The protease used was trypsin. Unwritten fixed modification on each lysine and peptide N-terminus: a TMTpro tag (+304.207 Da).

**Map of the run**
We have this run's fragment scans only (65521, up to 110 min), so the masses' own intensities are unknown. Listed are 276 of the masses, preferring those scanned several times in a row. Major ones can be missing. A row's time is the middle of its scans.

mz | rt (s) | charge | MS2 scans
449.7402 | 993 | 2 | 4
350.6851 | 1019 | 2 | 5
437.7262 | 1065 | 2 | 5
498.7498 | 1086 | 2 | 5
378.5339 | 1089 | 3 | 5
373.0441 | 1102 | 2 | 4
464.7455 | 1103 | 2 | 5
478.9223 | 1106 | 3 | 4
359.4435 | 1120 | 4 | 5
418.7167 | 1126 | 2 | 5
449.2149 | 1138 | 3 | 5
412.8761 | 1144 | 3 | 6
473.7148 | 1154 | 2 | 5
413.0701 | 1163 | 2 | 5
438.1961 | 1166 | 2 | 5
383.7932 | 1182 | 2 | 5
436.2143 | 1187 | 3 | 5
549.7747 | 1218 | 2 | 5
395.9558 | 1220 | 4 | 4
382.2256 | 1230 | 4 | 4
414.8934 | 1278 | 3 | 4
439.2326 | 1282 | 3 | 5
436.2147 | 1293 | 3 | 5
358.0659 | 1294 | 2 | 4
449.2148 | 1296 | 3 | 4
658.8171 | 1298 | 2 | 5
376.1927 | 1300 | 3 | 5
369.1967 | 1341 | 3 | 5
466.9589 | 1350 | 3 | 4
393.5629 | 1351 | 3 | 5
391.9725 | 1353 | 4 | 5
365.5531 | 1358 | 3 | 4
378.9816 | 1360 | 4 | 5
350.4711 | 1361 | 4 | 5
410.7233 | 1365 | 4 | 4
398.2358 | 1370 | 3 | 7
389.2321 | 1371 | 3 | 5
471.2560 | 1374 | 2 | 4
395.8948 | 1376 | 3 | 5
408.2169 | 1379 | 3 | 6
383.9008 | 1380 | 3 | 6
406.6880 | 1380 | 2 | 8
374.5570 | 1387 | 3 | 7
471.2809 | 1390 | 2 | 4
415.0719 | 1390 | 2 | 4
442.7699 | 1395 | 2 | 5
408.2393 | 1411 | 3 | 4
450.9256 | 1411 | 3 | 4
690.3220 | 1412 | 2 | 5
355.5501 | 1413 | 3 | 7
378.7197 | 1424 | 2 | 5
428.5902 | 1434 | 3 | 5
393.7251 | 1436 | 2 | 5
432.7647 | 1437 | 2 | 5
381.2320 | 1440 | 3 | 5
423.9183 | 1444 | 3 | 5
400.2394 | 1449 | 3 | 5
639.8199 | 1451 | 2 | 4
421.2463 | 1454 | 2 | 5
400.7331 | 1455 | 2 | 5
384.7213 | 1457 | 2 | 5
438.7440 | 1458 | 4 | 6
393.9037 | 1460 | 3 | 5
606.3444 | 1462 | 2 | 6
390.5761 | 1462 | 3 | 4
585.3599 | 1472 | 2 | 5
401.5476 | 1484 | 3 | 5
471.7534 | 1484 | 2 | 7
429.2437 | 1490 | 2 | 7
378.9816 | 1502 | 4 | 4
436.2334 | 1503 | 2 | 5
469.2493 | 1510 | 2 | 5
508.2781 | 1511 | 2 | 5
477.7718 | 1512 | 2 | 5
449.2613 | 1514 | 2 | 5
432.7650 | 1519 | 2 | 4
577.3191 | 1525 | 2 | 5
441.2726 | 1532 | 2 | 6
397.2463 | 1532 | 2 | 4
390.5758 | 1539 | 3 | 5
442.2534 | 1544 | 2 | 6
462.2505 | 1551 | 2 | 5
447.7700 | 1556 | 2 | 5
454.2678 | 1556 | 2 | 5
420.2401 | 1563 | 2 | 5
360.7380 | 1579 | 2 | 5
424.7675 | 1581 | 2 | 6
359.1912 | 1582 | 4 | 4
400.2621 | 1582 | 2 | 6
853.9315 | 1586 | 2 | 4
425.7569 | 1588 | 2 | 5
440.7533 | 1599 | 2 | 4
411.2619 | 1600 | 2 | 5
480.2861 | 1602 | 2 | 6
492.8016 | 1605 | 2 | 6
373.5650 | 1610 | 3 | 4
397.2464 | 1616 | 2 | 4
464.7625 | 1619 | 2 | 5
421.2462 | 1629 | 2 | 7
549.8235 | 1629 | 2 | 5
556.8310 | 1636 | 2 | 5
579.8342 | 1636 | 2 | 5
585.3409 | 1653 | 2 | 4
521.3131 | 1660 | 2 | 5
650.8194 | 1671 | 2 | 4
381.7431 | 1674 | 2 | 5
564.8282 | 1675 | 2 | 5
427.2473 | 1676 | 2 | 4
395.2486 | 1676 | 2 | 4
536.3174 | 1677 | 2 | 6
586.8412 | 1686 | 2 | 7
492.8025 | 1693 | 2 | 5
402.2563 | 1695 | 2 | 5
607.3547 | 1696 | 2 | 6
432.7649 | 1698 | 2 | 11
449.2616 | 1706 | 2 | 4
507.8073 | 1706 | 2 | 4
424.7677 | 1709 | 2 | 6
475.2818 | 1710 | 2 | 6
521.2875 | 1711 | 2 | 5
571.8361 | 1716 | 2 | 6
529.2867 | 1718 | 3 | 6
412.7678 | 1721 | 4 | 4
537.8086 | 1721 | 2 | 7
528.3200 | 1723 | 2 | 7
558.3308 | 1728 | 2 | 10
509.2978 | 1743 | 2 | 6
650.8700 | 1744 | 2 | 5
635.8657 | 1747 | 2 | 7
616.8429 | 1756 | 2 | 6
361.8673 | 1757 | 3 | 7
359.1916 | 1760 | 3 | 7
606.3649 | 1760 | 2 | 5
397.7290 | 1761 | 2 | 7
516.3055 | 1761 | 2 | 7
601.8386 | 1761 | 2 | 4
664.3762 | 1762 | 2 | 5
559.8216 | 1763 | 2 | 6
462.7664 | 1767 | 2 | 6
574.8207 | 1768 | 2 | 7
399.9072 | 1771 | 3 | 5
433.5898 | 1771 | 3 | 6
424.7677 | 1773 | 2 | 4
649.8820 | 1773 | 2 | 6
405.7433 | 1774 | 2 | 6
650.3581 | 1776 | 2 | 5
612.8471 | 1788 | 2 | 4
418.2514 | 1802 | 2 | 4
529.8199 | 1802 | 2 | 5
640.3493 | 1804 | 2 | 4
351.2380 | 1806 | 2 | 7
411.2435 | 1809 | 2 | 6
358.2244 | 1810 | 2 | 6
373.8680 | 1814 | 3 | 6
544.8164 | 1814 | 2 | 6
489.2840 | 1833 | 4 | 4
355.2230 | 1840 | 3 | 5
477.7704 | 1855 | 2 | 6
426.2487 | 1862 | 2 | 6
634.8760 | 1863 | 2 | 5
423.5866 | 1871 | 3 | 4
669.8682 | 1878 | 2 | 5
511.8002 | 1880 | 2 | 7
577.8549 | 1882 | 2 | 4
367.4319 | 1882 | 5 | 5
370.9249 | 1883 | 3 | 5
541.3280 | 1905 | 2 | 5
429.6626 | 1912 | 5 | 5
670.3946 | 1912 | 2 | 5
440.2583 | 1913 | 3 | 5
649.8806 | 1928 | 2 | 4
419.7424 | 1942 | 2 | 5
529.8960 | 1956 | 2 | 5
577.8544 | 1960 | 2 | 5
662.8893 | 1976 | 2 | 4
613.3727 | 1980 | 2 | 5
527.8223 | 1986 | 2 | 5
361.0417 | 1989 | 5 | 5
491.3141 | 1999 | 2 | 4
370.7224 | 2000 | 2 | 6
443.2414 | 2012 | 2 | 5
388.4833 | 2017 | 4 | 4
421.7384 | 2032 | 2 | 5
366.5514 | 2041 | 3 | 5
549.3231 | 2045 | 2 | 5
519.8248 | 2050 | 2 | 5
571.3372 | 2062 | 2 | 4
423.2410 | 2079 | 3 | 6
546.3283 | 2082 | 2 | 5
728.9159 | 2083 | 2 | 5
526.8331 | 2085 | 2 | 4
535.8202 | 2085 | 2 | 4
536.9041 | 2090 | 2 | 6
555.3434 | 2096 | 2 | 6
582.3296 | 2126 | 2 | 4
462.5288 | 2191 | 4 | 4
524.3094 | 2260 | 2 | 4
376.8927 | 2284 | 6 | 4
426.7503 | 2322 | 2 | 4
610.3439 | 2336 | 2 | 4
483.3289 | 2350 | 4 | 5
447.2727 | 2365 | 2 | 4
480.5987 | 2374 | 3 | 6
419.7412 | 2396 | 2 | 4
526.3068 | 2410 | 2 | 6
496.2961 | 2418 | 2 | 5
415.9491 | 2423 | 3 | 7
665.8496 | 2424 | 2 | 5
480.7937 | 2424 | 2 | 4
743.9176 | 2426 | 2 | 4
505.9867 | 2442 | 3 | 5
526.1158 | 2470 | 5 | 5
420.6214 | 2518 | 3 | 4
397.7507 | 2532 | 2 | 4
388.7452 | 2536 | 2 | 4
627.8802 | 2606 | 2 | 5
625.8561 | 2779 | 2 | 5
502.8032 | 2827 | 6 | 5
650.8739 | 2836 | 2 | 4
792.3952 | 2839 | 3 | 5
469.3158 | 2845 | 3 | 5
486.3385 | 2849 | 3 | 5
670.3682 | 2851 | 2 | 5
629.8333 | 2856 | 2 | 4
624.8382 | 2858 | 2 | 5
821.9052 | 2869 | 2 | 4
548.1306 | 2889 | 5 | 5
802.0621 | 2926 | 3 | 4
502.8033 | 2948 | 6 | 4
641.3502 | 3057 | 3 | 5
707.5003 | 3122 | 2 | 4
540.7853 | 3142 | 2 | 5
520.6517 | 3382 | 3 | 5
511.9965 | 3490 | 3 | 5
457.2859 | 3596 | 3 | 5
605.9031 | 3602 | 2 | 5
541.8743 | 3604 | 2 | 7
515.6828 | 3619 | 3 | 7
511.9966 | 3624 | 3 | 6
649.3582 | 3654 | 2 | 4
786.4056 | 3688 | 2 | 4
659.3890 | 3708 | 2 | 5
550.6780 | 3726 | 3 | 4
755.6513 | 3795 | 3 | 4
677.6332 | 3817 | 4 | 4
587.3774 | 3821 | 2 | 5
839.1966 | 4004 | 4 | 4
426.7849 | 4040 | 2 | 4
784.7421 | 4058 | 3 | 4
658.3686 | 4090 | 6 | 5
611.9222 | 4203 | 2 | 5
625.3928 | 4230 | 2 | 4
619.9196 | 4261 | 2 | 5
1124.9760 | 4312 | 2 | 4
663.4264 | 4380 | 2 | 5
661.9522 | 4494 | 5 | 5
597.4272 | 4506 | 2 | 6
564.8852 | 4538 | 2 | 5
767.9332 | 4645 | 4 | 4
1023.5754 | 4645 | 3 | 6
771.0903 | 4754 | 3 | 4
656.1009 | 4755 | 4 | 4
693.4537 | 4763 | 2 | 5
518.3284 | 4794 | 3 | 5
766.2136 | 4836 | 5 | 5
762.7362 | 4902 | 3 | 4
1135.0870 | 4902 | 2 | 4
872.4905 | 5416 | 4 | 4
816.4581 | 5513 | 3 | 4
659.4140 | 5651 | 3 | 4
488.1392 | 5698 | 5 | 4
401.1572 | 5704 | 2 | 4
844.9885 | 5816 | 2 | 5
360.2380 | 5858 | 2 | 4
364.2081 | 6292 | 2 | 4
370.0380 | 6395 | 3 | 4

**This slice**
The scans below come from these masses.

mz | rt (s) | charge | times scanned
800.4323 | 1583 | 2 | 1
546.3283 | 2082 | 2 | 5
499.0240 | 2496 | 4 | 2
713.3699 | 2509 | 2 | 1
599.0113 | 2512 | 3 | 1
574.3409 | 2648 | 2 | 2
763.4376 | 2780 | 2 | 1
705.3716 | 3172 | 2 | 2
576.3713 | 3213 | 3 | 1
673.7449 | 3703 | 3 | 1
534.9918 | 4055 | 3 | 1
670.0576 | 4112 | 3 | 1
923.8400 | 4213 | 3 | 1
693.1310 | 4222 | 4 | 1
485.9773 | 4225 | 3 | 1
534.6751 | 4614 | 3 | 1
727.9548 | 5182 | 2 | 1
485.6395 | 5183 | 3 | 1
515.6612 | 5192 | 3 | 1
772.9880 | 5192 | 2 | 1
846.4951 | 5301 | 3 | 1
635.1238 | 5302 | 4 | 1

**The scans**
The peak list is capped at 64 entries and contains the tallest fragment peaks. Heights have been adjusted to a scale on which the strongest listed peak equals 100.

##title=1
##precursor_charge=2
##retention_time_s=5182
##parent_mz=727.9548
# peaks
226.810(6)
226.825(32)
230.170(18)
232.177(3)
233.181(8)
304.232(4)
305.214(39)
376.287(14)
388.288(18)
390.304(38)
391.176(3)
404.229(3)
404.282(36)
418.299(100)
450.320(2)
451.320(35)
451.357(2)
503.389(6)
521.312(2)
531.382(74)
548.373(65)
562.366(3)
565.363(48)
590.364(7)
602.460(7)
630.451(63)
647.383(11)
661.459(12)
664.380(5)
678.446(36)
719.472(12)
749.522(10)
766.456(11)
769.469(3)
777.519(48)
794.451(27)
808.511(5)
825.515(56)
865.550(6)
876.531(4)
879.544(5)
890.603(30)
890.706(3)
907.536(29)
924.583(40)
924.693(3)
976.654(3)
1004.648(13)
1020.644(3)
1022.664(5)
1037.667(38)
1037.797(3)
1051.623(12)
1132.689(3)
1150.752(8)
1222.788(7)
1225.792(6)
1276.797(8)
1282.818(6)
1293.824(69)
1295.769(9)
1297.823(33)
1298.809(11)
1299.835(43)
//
Assignments: {"y2": 548.373, "whole tag": 305.214, "b1": 404.282, "y1": 451.320, "b5": 907.536, "b4": 794.451, "a1": 376.287, "y3": 661.459, "y6": 1051.623, "a4": 766.456, "b3": 647.383, "b2": 590.364, "y5": 865.550, "a5": 879.544, "internal WGF": 391.176, "a2": 562.366}
Hits: {"VWGFLPK": 0.99}

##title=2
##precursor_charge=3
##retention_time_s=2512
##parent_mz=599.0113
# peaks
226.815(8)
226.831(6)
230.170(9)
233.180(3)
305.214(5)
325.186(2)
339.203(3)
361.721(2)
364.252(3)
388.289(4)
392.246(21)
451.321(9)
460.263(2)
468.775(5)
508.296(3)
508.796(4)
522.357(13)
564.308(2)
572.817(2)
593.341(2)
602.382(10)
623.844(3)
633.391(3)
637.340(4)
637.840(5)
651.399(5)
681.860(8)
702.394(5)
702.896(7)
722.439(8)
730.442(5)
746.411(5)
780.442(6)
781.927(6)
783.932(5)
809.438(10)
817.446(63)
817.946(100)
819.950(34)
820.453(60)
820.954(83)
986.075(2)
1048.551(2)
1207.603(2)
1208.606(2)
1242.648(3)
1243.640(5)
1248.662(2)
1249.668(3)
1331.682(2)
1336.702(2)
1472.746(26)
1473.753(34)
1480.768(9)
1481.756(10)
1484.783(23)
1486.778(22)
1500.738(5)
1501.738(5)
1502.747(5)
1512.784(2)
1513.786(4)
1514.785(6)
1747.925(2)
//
Assignments: {"b1": 392.246, "y2": 522.357, "b3": 602.382, "y1": 451.321, "y9 2+ M+1": 702.896, "y4": 780.442, "y3": 651.399, "y5 2+": 468.775, "b4": 730.442, "y9 2+": 702.394, "b8 2+ M+1": 637.840, "whole tag": 305.214, "b8 2+": 637.340, "b6 2+ M+1": 508.796, "a1": 364.252, "b6 2+": 508.296, "y3-H2O": 633.391, "b7-NH3 2+": 564.308, "y6-NH3": 1048.551, "b7 2+": 572.817, "y5-NH3 2+": 460.263, "parent-NH3 3+": 593.341}
Hits: {"SPLQEREEAK": 0.90}

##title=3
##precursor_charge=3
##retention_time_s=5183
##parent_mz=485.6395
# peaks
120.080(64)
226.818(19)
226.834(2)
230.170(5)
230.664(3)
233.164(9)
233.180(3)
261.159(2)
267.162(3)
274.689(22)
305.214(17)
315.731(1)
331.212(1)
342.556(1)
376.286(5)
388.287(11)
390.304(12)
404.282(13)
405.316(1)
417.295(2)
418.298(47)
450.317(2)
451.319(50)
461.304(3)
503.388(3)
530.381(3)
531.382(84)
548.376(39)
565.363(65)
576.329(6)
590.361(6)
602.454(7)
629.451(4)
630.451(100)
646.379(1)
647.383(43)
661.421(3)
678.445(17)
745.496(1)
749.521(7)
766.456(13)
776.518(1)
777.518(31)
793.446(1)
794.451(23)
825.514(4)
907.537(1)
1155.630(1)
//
The same neutral mass as scan 1, at another charge and at about the same time. Recurring here: scan 1's b1, b2, b3, b4, b5, y1 and y2.
Assignments: {"imm F": 120.080, "y1": 451.319, "b3": 647.383, "y2": 548.376, "b4": 794.451, "y2 2+": 274.689, "whole tag": 305.214, "a4": 766.456, "b1": 404.282, "b2": 590.361, "a1": 376.286, "b5": 907.537}
Hits: {"VWGFLPK": 0.99}

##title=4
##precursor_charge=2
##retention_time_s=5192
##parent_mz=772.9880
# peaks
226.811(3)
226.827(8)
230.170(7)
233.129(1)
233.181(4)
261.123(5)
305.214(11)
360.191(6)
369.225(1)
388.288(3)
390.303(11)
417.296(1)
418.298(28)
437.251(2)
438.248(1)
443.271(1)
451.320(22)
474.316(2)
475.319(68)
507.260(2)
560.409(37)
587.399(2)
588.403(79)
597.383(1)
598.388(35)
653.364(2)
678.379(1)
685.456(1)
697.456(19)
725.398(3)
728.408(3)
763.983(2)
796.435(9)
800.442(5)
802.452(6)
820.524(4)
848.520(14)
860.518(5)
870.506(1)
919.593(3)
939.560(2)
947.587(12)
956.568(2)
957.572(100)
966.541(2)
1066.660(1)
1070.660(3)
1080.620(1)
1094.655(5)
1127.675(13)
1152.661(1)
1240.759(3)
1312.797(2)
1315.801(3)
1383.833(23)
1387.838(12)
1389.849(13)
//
Assignments: {"y5": 957.572, "b3": 588.403, "b2": 475.319, "a3": 560.409, "y2": 598.388, "b1": 418.298, "y1": 451.320, "y3": 697.456, "b5": 848.520, "y7": 1127.675, "b6": 947.587, "a1": 390.303, "whole tag": 305.214, "internal PYV": 360.191, "y4": 860.518, "internal PY": 261.123, "b7": 1094.655, "a5": 820.524, "a6": 919.593, "y6": 1070.660, "internal PYVF": 507.260, "parent-H2O 2+": 763.983, "internal PY-CO": 233.129, "b4": 685.456, "a7": 1066.660}
Hits: {"LGIPYVFK": 0.99}

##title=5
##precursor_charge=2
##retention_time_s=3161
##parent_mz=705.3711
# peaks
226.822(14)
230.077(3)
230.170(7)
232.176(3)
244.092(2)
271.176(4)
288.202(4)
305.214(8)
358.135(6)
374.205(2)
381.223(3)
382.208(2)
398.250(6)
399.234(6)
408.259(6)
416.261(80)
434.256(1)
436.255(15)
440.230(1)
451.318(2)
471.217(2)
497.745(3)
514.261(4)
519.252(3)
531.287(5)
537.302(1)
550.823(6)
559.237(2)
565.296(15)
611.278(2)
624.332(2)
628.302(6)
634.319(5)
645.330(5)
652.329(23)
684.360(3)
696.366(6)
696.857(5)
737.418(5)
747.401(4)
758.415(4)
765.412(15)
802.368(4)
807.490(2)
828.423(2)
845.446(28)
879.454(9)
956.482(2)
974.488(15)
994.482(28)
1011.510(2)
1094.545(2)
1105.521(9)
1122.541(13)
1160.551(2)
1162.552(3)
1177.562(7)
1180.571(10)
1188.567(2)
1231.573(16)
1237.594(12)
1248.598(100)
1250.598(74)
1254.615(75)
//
Assignments: {"y3": 416.261, "y7": 845.446, "b6": 994.482, "b3": 652.329, "b4": 765.412, "y8": 974.488, "b2": 565.296, "b1": 436.255, "b7": 1122.541, "b5": 879.454, "b7-NH3": 1105.521, "whole tag": 305.214, "y3-H2O": 398.250, "internal NDQ": 358.135, "y3-NH3": 399.234, "y5-NH3": 628.302, "a1": 408.259, "parent-H2O 2+": 696.366, "y5": 645.330, "parent-NH3 2+": 696.857, "a4": 737.418, "y4": 531.287, "b3-H2O": 634.319, "y2": 288.202, "y6": 758.415, "b4-H2O": 747.401, "y2-NH3": 271.176, "y4-NH3": 514.261, "internal ND": 230.077, "internal DQ": 244.092, "internal INDQ": 471.217, "a7": 1094.545, "y8-H2O": 956.482, "y7-NH3": 828.423, "a3": 624.332, "a2": 537.302}
Hits: {"MESINDQIR": 0.99}

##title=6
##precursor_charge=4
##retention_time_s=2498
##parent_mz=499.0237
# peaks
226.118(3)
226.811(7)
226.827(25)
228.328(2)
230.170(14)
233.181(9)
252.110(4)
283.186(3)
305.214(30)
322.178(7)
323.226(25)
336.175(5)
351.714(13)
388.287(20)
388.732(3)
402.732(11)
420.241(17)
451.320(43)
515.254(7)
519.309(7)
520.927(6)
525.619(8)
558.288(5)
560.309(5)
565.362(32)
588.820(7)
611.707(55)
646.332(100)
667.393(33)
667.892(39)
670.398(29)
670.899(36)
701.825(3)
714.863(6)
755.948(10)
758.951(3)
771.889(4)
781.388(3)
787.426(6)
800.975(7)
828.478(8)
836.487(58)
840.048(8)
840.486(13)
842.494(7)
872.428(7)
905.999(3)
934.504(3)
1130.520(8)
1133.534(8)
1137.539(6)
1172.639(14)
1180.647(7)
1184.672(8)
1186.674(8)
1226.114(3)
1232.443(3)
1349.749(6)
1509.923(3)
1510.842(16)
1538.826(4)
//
Assignments: {"b9 2+": 646.332, "y1": 451.320, "y2": 565.362, "whole tag": 305.214, "b1": 420.241, "y3 2+": 351.714, "b4 2+": 402.732, "b8 2+": 588.820, "b2": 519.309, "b10 2+": 714.863, "y11 2+": 787.426, "b7 2+": 560.309, "b11 2+": 771.889, "b5-NH3": 934.504, "internal PAG": 226.118, "y2 2+": 283.186}
Hits: {"DVERFPAGDHNK": 0.99}

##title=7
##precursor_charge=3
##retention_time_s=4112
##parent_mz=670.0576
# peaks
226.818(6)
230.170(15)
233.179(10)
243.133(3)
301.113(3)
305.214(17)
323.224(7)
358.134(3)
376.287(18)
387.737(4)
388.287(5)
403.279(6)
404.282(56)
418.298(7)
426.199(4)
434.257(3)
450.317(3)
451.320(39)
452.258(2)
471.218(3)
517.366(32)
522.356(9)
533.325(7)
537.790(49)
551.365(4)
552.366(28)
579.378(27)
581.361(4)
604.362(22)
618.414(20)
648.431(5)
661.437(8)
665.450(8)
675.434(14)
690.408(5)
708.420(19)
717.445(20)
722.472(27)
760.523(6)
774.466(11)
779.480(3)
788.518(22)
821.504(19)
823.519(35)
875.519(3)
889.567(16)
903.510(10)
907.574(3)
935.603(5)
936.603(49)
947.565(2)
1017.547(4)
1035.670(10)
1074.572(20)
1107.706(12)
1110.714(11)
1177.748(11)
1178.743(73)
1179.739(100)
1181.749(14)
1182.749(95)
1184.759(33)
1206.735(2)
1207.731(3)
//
Assignments: {"y1": 451.320, "y3": 579.378, "b3": 604.362, "b8": 1074.572, "b4": 717.445, "y4": 708.420, "y5": 821.504, "whole tag": 305.214, "b5": 774.466, "b6": 903.510, "y2": 522.356, "b2": 533.325, "y4-H2O": 690.408, "b7": 1017.547, "b1": 434.257, "a6": 875.519}
Hits: {"EVALGENGIIEGAK": 0.99}

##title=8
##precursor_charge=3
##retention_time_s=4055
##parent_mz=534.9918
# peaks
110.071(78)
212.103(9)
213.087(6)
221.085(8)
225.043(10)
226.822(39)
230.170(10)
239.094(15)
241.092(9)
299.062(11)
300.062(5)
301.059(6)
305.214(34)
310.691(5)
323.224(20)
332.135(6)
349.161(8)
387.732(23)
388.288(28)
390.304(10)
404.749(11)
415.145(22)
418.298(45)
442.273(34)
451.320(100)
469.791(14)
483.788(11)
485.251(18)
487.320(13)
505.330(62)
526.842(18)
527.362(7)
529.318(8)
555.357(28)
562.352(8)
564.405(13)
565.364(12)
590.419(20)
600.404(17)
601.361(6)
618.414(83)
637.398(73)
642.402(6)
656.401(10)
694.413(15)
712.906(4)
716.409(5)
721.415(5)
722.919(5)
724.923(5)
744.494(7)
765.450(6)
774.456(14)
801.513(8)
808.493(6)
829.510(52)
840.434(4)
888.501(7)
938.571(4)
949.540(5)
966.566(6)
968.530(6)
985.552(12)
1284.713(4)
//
Assignments: {"y1": 451.320, "b3": 618.414, "imm H": 110.071, "y2": 637.398, "b2": 505.330, "b5": 829.510, "b1": 418.298, "whole tag": 305.214, "y3 2+": 387.732, "a3": 590.419, "b3-H2O": 600.404, "y3": 774.456, "b2-H2O": 487.320, "y5": 985.552, "b6 2+": 483.788, "a1": 390.304, "internal PN": 212.103, "a5": 801.513, "parent-NH3 3+": 529.318, "internal PNH": 349.161, "y4": 888.501, "b6": 966.566, "y5-NH3": 968.530, "b6-NH3": 949.540, "y2-NH3 2+": 310.691, "a6": 938.571}
Hits: {"LSLPNHWK": 0.99}

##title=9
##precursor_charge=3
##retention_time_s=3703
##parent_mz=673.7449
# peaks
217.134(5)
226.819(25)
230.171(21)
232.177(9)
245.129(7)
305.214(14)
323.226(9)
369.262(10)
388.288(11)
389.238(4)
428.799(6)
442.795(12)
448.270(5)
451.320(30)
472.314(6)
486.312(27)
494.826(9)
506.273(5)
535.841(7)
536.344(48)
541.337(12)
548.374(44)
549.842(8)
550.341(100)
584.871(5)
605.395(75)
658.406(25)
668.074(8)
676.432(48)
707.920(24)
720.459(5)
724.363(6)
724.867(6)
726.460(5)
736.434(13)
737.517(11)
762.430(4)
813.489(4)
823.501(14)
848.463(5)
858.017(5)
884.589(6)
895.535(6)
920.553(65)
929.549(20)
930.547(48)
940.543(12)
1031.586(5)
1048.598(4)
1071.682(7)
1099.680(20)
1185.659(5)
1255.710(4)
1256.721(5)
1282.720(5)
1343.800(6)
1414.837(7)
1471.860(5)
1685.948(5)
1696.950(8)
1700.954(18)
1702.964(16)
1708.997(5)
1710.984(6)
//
Assignments: {"b4 2+": 550.341, "y3": 605.395, "y6": 920.553, "y4": 676.432, "y2": 548.374, "y1": 451.320, "b3 2+": 486.312, "b7 2+": 707.920, "b4": 1099.680, "y5": 823.501, "whole tag": 305.214, "b8 2+": 736.434, "b2 2+": 442.795, "b4-H2O 2+": 541.337, "b1": 737.517, "b1 2+": 369.262, "parent-NH3 3+": 668.074, "b7": 1414.837, "internal PF": 245.129, "a4": 1071.682, "b2": 884.589, "b6": 1343.800, "y9": 1282.720, "b8": 1471.860, "y7-NH3": 1031.586, "internal PF-CO": 217.134}
Hits: {"KFSQPFAGPK": 0.99}

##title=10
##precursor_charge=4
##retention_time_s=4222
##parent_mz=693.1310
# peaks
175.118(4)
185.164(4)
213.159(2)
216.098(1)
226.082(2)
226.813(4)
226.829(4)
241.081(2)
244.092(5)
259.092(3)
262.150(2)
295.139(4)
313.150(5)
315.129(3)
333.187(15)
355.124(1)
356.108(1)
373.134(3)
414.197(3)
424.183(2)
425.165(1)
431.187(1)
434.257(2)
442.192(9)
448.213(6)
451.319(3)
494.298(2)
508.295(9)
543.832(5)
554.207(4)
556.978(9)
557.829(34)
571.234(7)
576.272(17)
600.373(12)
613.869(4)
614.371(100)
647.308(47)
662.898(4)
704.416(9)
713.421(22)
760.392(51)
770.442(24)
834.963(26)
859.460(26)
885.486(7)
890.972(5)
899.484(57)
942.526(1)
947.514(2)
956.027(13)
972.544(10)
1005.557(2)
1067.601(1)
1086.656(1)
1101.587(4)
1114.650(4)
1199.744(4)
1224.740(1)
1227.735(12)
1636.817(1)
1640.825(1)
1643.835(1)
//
Assignments: {"b9 2+": 614.371, "b14 2+": 899.484, "y7": 760.392, "y6": 647.308, "b8 2+": 557.829, "b13 2+": 834.963, "y8": 859.460, "b12 2+": 770.442, "b11 2+": 713.421, "y5": 576.272, "y3": 333.187, "b15 2+": 956.027, "b9": 1227.735, "y9": 972.544, "b11-H2O 2+": 704.416, "internal PTNE": 442.192, "b7 2+": 508.295, "internal PTNEE": 571.234, "y4": 448.213, "internal NE": 244.092, "internal PTN": 313.150, "b14-NH3 2+": 890.972, "b8": 1114.650, "internal PTN-H2O": 295.139, "b10 2+": 662.898, "y10": 1101.587, "y1": 175.118, "a9": 1199.744, "internal VI-CO": 185.164, "internal NEE": 373.134, "internal AQD": 315.129, "internal EE": 259.092, "internal VI": 213.159, "y2": 262.150, "b15-NH3 2+": 947.514, "internal EE-H2O": 241.081, "b16 2+": 1005.557, "internal NE-H2O": 226.082, "b1": 434.257, "y4-NH3": 431.187, "y4-NH3 2+": 216.098, "internal NEE-H2O": 355.124, "a8": 1086.656}
Hits: {"EGTRPAVVIPTNEELVIAQDASR": 0.99}

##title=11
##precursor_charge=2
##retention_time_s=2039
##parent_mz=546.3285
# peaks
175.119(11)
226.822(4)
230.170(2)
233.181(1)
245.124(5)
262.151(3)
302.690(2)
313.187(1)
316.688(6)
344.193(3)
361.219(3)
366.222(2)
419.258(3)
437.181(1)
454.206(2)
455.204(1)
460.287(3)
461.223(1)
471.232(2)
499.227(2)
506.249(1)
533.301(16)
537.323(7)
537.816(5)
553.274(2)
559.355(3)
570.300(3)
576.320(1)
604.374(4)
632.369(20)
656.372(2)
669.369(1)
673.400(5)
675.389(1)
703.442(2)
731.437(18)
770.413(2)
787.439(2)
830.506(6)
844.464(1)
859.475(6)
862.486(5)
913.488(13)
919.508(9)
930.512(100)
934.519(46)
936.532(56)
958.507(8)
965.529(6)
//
Assignments: {"b3": 632.369, "b4": 731.437, "b2": 533.301, "y1": 175.119, "parent-H2O 2+": 537.323, "b5": 830.506, "y2-NH3": 245.124, "parent-NH3 2+": 537.816, "y6": 673.400, "a3": 604.374, "y2": 262.151, "b1": 419.258, "y4": 460.287, "y3": 361.219, "y3-NH3": 344.193, "y5": 559.355, "y6-NH3": 656.372, "a4": 703.442, "internal NVV": 313.187}
Hits: {"NNVVVSR": 0.99}

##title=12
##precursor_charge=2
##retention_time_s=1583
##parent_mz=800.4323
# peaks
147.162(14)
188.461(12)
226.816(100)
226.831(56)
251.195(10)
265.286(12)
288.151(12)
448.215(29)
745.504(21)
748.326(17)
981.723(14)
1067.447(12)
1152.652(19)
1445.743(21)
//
Assignments: {"y4": 448.215, "b5": 1152.652, "y7": 748.326}
Hits: {"KDNADSRGE": 0.75}

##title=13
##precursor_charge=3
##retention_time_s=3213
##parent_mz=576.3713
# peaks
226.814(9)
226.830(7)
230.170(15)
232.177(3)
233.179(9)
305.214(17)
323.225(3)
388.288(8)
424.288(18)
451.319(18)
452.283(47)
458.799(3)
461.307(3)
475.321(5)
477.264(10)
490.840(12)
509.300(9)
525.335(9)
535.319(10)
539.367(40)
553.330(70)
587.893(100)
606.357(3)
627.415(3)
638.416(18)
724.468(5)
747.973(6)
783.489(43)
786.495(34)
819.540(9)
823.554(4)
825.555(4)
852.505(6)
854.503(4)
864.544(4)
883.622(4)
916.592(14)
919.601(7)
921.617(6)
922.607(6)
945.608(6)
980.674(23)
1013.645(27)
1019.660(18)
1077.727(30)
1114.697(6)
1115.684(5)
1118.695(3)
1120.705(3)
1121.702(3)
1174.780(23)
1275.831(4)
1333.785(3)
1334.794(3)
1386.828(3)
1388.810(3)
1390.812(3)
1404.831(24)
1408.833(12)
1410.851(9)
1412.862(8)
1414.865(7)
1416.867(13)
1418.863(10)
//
Assignments: {"y5 2+": 587.893, "b2": 553.330, "b1": 452.283, "y4 2+": 539.367, "y4": 1077.727, "y3": 980.674, "y5": 1174.780, "y6 2+": 638.416, "y1": 451.319, "a1": 424.288, "whole tag": 305.214, "y3 2+": 490.840, "b2-H2O": 535.319, "a2": 525.335, "internal PPPK": 724.468, "y6": 1275.831, "y2": 883.622, "internal PPK": 627.415}
Hits: {"FTPPPKK": 0.99}

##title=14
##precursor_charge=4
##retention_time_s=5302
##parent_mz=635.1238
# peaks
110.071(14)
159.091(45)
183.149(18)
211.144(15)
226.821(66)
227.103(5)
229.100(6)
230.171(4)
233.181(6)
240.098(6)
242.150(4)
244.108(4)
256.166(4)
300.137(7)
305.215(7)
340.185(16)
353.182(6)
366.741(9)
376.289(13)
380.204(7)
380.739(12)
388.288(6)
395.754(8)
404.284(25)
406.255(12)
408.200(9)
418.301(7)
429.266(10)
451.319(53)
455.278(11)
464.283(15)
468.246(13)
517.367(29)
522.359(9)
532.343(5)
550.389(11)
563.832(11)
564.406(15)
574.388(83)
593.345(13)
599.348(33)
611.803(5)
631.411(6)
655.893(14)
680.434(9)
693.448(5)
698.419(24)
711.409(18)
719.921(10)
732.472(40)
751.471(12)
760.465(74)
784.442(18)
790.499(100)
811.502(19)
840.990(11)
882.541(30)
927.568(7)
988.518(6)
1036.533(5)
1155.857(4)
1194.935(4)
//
Assignments: {"y4": 790.499, "b3": 574.388, "b4": 760.465, "y1": 451.319, "imm W": 159.091, "a4": 732.472, "y8 2+": 599.348, "b2": 517.367, "b1": 404.284, "internal PL-CO": 183.149, "y10-NH3 2+": 711.409, "y11 2+": 784.442, "internal PLE": 340.185, "y2": 564.406, "y5 2+": 464.283, "internal PL": 211.144, "imm H": 110.071, "y9 2+": 655.893, "y13 3+": 593.345, "a1": 376.289, "internal PLEQ": 468.246, "y12 2+": 840.990, "y7 2+": 563.832, "y5-H2O 2+": 455.278, "y10 2+": 719.921, "internal AAQH": 408.200, "y4 2+": 395.754, "y5": 927.568, "whole tag": 305.215, "internal PE": 227.103, "y3": 693.448, "internal QL": 242.150, "internal GW": 244.108, "internal LAA": 256.166}
Hits: {"VLGWPLEQLAAQHPELK": 0.99}

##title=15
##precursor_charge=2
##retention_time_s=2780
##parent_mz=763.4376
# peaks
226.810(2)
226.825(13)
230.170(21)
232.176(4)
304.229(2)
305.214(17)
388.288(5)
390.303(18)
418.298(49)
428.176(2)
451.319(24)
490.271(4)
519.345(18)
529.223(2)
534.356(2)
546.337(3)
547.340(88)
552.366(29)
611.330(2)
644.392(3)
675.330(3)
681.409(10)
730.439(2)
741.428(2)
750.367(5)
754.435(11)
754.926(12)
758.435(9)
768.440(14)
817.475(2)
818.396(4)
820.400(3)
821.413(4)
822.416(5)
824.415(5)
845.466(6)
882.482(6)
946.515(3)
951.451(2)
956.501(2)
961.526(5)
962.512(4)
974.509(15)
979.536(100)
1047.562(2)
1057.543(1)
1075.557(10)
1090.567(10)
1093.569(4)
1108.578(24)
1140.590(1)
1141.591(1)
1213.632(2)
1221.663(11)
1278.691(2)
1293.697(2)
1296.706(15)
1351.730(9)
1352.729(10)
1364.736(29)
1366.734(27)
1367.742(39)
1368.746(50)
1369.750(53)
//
Assignments: {"y6": 979.536, "b2": 547.340, "b1": 418.298, "y2": 552.366, "y1": 451.319, "y7": 1108.578, "a1": 390.303, "a2": 519.345, "whole tag": 305.214, "b6": 974.509, "y4": 768.440, "parent-NH3 2+": 754.926, "parent-H2O 2+": 754.435, "b7": 1075.557, "y7-H2O": 1090.567, "y3": 681.409, "b4": 758.435, "b5": 845.466, "y5": 882.482, "y6-H2O": 961.526, "y6-NH3": 962.512, "y6 2+": 490.271, "b3": 644.392, "a6": 946.515, "a4": 730.439, "internal EPNS": 428.176, "b6-H2O": 956.501, "a5": 817.475, "internal PNSET": 529.223, "y2-H2O": 534.356, "a7": 1047.562, "b7-H2O": 1057.543}
Hits: {"LEPNSETK": 0.99}

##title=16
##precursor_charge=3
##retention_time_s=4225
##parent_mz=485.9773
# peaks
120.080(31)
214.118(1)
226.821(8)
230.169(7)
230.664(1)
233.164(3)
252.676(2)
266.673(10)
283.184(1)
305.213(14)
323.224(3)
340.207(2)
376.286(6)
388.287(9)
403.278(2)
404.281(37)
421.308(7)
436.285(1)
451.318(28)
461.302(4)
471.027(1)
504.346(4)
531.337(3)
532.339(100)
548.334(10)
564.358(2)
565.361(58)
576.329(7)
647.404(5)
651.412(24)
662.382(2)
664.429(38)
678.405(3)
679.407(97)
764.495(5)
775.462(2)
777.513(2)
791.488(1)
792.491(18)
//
Assignments: {"b2": 532.339, "b3": 679.407, "y2": 565.361, "y3": 664.429, "b1": 404.281, "imm F": 120.080, "y1": 451.318, "a3": 651.412, "b4": 792.491, "whole tag": 305.213, "y2-NH3": 548.334, "a1": 376.286, "y3-NH3": 647.404, "a4": 764.495, "a2": 504.346, "b3-NH3": 662.382, "y4": 777.513, "b4-NH3": 775.462, "internal VN": 214.118, "y2 2+": 283.184}
Hits: {"VQFIVNK": 0.99}

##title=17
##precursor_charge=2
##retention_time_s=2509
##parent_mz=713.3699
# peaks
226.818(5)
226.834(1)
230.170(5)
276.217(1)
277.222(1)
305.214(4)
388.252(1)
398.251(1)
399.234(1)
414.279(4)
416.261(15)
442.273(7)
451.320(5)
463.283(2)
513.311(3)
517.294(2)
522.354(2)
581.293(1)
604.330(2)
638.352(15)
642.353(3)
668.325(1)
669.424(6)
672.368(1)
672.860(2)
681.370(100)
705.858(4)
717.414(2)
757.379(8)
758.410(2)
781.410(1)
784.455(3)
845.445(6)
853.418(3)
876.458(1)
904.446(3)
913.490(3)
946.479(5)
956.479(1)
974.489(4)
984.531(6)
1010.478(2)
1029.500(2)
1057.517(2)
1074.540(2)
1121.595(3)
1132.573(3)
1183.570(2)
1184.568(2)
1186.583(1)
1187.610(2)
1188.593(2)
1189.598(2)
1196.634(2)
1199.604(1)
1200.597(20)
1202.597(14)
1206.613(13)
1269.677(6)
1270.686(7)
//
Against scan 5, the neutral mass is about 16.00 Da heavier. The peaks in common include scan 5's y3, y6, y7 and y8. Moved by the same mass: that scan's b2 to 581.293, b3 to 668.325, b4 to 781.410, b6 to 1010.478.
Assignments: {"parent-CH4SO 2+": 681.370, "y3": 416.261, "y7": 845.445, "b6-CH4SO": 946.479, "whole tag": 305.214, "y8": 974.489, "b7-CH4SO": 1074.540, "b4-CH4SO": 717.414, "b6": 1010.478, "b3-CH4SO": 604.330, "y6": 758.410, "b2-CH4SO": 517.294, "y3-H2O": 398.251, "b3": 668.325, "b4": 781.410, "y3-NH3": 399.234, "b2": 581.293, "y8-H2O": 956.479}
Hits: {"M[Oxidation]ESINDQIR": 0.90}
Apparently also in the isolation window: HAEDFAK (2+, m/z 713.40): y1 451.320, b2 513.311, y2 522.354, b3 642.353, y3 669.424, b4 757.379, y4 784.455, b5 904.446, y5 913.490, y6 984.531

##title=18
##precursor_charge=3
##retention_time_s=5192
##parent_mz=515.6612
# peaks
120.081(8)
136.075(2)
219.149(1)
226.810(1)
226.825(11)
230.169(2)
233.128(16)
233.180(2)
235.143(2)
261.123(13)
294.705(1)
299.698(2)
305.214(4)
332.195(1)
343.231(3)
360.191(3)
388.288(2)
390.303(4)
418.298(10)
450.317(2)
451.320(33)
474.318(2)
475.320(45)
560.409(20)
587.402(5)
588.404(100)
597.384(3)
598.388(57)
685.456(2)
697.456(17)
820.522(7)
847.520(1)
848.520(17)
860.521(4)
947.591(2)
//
Same neutral mass as scan 4, at another charge and at about the same time. The peaks in common include that scan's b3, b4, b5, b6, y1, y2, y3 and y4.
Assignments: {"b3": 588.404, "y2": 598.388, "b2": 475.320, "y1": 451.320, "a3": 560.409, "b5": 848.520, "y3": 697.456, "internal PY-CO": 233.128, "internal PY": 261.123, "b1": 418.298, "imm F": 120.081, "a5": 820.522, "y4": 860.521, "whole tag": 305.214, "a1": 390.303, "internal PYV": 360.191, "imm Y": 136.075, "y2 2+": 299.698, "b6": 947.591, "b4": 685.456}
Hits: {"LGIPYVFK": 0.99}

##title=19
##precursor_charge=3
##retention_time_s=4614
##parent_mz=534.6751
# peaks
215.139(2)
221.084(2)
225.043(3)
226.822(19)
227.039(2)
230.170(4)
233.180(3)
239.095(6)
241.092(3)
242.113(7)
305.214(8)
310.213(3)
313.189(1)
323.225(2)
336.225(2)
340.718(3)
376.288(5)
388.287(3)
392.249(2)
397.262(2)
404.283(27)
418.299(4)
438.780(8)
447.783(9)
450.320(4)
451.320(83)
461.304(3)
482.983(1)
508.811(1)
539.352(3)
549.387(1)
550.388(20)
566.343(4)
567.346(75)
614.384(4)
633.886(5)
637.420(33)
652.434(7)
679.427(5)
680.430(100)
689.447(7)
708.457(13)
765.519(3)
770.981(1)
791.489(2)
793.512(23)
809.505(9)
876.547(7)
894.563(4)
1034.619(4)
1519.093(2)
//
Assignments: {"b3": 680.430, "y1": 451.320, "b2": 567.346, "y3": 637.420, "b1": 404.283, "b4": 793.512, "y2": 550.388, "y4": 708.457, "y5": 809.505, "whole tag": 305.214, "b5-H2O": 876.547, "a3": 652.434, "a1": 376.288, "b7-H2O": 1034.619, "b5": 894.563, "a4": 765.519, "a2": 539.352, "internal IT": 215.139, "y5-H2O": 791.489}
Hits: {"VYIITASVK": 0.99}

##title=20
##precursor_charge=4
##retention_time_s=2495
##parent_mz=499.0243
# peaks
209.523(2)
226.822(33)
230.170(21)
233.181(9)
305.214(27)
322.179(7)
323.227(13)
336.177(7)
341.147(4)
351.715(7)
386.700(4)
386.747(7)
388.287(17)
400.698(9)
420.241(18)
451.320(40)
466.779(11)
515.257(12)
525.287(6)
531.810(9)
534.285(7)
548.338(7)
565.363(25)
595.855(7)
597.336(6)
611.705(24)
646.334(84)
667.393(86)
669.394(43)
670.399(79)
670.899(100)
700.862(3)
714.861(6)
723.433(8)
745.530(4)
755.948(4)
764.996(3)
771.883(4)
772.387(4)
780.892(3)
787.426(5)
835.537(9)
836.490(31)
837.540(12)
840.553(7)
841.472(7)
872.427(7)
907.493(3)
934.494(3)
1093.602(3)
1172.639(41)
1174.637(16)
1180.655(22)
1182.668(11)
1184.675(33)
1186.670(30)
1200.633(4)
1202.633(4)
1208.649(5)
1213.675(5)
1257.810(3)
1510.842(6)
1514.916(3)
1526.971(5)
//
Same precursor as scan 6 and at about the same time. The peaks in common include that scan's b1, b9 2+, b10 2+, b11 2+, y1, y2, y3 2+ and y11 2+.
Assignments: {"b9 2+": 646.334, "y1": 451.320, "whole tag": 305.214, "y2": 565.363, "b1": 420.241, "y3 2+": 351.715, "y2-NH3": 548.338, "y11 3+": 525.287, "b10 2+": 714.861, "y11 2+": 787.426, "b11 2+ M+1": 772.387, "b11 2+": 771.883, "b5-NH3": 934.494}
Hits: {"DVERFPAGDHNK": 0.90}

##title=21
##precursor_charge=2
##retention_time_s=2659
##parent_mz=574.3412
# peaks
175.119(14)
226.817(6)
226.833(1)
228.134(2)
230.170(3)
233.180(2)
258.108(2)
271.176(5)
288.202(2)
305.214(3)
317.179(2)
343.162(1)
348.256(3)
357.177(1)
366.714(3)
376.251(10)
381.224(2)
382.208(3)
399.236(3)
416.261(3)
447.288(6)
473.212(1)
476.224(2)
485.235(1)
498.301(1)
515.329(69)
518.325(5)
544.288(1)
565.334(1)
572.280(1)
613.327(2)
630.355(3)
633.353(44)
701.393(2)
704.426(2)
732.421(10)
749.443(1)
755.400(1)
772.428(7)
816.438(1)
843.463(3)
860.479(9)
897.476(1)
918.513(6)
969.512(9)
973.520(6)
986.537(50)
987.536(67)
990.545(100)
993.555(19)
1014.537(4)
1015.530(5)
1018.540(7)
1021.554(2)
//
Assignments: {"y4": 515.329, "b4": 633.353, "y1": 175.119, "b5": 732.421, "b1": 376.251, "b6": 860.479, "y7": 772.428, "b2": 447.288, "b3": 518.325, "y2-NH3": 271.176, "a1": 348.256, "whole tag": 305.214, "y3-NH3": 399.236, "y3": 416.261, "y5": 630.355, "y6": 701.393, "y2": 288.202, "y5-NH3": 613.327, "internal AAD": 258.108, "a5": 704.426, "y4-NH3": 498.301, "internal AADV": 357.177, "parent-H2O 2+": 565.334, "y7-NH3": 755.400, "internal DVQ": 343.162}
Hits: {"AAADVQLR": 0.99}

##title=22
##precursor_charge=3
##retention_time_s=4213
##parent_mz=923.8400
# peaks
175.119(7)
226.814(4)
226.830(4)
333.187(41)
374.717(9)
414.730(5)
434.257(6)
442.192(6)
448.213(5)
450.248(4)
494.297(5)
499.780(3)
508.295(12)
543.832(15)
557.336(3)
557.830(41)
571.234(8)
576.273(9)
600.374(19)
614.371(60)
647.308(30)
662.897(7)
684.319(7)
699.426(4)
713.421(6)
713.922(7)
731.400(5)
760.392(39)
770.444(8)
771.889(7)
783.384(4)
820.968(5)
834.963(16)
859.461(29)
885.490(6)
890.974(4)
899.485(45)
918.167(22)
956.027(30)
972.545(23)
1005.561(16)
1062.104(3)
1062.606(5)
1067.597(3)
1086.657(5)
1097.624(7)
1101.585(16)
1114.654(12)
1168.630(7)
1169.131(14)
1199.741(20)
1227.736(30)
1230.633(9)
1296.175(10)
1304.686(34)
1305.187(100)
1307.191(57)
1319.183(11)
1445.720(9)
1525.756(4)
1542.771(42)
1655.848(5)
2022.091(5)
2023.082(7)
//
The same neutral mass as scan 10, in a different charge state and at about the same time. Recurring here: that scan's y3, y4, y5, y6, y7, y8, y9 and y10.
Assignments: {"b9 2+": 614.371, "b14 2+": 899.485, "y14": 1542.771, "y3": 333.187, "b8 2+": 557.830, "y7": 760.392, "b9": 1227.736, "y6": 647.308, "b15 2+": 956.027, "y8": 859.461, "y9": 972.545, "parent-NH3 3+": 918.167, "a9": 1199.741, "y10": 1101.585, "b16 2+": 1005.561, "b13 2+": 834.963, "y22 2+ M+1": 1169.131, "b8": 1114.654, "b7 2+": 508.295, "b4 2+": 374.717, "y5": 576.273, "y13": 1445.720, "y11": 1230.633, "b12 2+": 770.444, "internal PTNEE": 571.234, "y22 2+": 1168.630, "y1": 175.119, "b11 2+ M+1": 713.922, "internal PTNEEL": 684.319, "b18 2+": 1097.624, "y14 2+": 771.889, "y19 M+1": 2023.082, "b10 2+": 662.897, "b11 2+": 713.421, "internal PTNE": 442.192, "b1": 434.257, "b17 2+ M+1": 1062.606, "y4": 448.213, "a8": 1086.657, "y15": 1655.848, "b5-NH3 2+": 414.730, "b4-NH3": 731.400, "y19": 2022.091, "b6-NH3 2+": 450.248, "y14-NH3": 1525.756, "b14-NH3 2+": 890.974, "b17 2+": 1062.104, "b7-NH3 2+": 499.780}
Hits: {"EGTRPAVVIPTNEELVIAQDASR": 0.99}

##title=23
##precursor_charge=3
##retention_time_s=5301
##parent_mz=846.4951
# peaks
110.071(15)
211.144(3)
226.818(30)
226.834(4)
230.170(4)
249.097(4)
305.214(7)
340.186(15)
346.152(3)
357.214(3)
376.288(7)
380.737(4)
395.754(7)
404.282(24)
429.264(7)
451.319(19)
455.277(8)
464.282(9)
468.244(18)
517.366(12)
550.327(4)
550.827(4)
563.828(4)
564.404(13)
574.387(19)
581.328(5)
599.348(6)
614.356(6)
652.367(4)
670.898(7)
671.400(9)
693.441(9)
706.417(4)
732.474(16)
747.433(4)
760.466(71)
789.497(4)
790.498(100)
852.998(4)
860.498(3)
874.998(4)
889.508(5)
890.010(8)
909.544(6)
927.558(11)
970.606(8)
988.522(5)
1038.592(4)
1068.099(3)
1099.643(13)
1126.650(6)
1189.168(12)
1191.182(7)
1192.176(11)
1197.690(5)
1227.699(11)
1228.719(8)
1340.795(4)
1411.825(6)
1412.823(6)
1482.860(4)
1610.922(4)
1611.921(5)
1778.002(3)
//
The same neutral mass as scan 14, in a different charge state and at about the same time. Recurring here: scan 14's y2, y3, y4, y4 2+, y5, y5 2+, y7 2+ and y8 2+.
Assignments: {"y4": 790.498, "b4": 760.466, "b1": 404.282, "y1": 451.319, "b3": 574.387, "internal PLEQ": 468.244, "a4": 732.474, "internal PLE": 340.186, "imm H": 110.071, "y2": 564.404, "b7": 1099.643, "b2": 517.366, "y5": 927.558, "b8": 1227.699, "y3": 693.441, "y5 2+": 464.282, "b6": 970.606, "y5-H2O 2+": 455.277, "y13 2+ M+1": 890.010, "a1": 376.288, "whole tag": 305.214, "y4 2+": 395.754, "b10 M+1": 1412.823, "b10": 1411.825, "y8 2+": 599.348, "y5-H2O": 909.544, "y7": 1126.650, "y13 2+": 889.508, "b12 M+1": 1611.921, "y8": 1197.690, "internal PLEQL": 581.328, "b12": 1610.922, "internal PLEQLA": 652.367, "b11": 1482.860, "y6-NH3": 1038.592, "y7 2+": 563.828, "b9": 1340.795, "y13": 1778.002, "internal PL": 211.144}
Hits: {"VLGWPLEQLAAQHPELK": 0.99}

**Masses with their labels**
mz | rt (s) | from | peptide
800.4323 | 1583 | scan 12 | KDNADSRGE (uncertain)
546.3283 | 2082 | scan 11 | NNVVVSR
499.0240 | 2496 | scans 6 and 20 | DVERFPAGDHNK
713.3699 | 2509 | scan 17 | M[Oxidation]ESINDQIR
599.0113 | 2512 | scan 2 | SPLQEREEAK
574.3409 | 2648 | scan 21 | AAADVQLR
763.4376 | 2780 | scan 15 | LEPNSETK
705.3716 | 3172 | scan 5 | MESINDQIR
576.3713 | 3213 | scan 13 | FTPPPKK
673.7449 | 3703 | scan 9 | KFSQPFAGPK
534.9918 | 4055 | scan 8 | LSLPNHWK
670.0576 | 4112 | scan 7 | EVALGENGIIEGAK
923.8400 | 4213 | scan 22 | EGTRPAVVIPTNEELVIAQDASR
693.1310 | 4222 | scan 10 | EGTRPAVVIPTNEELVIAQDASR
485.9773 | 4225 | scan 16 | VQFIVNK
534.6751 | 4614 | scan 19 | VYIITASVK
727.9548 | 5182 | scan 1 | VWGFLPK
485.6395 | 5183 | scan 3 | VWGFLPK
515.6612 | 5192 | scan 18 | LGIPYVFK
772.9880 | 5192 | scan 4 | LGIPYVFK
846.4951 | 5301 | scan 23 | VLGWPLEQLAAQHPELK
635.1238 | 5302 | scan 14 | VLGWPLEQLAAQHPELK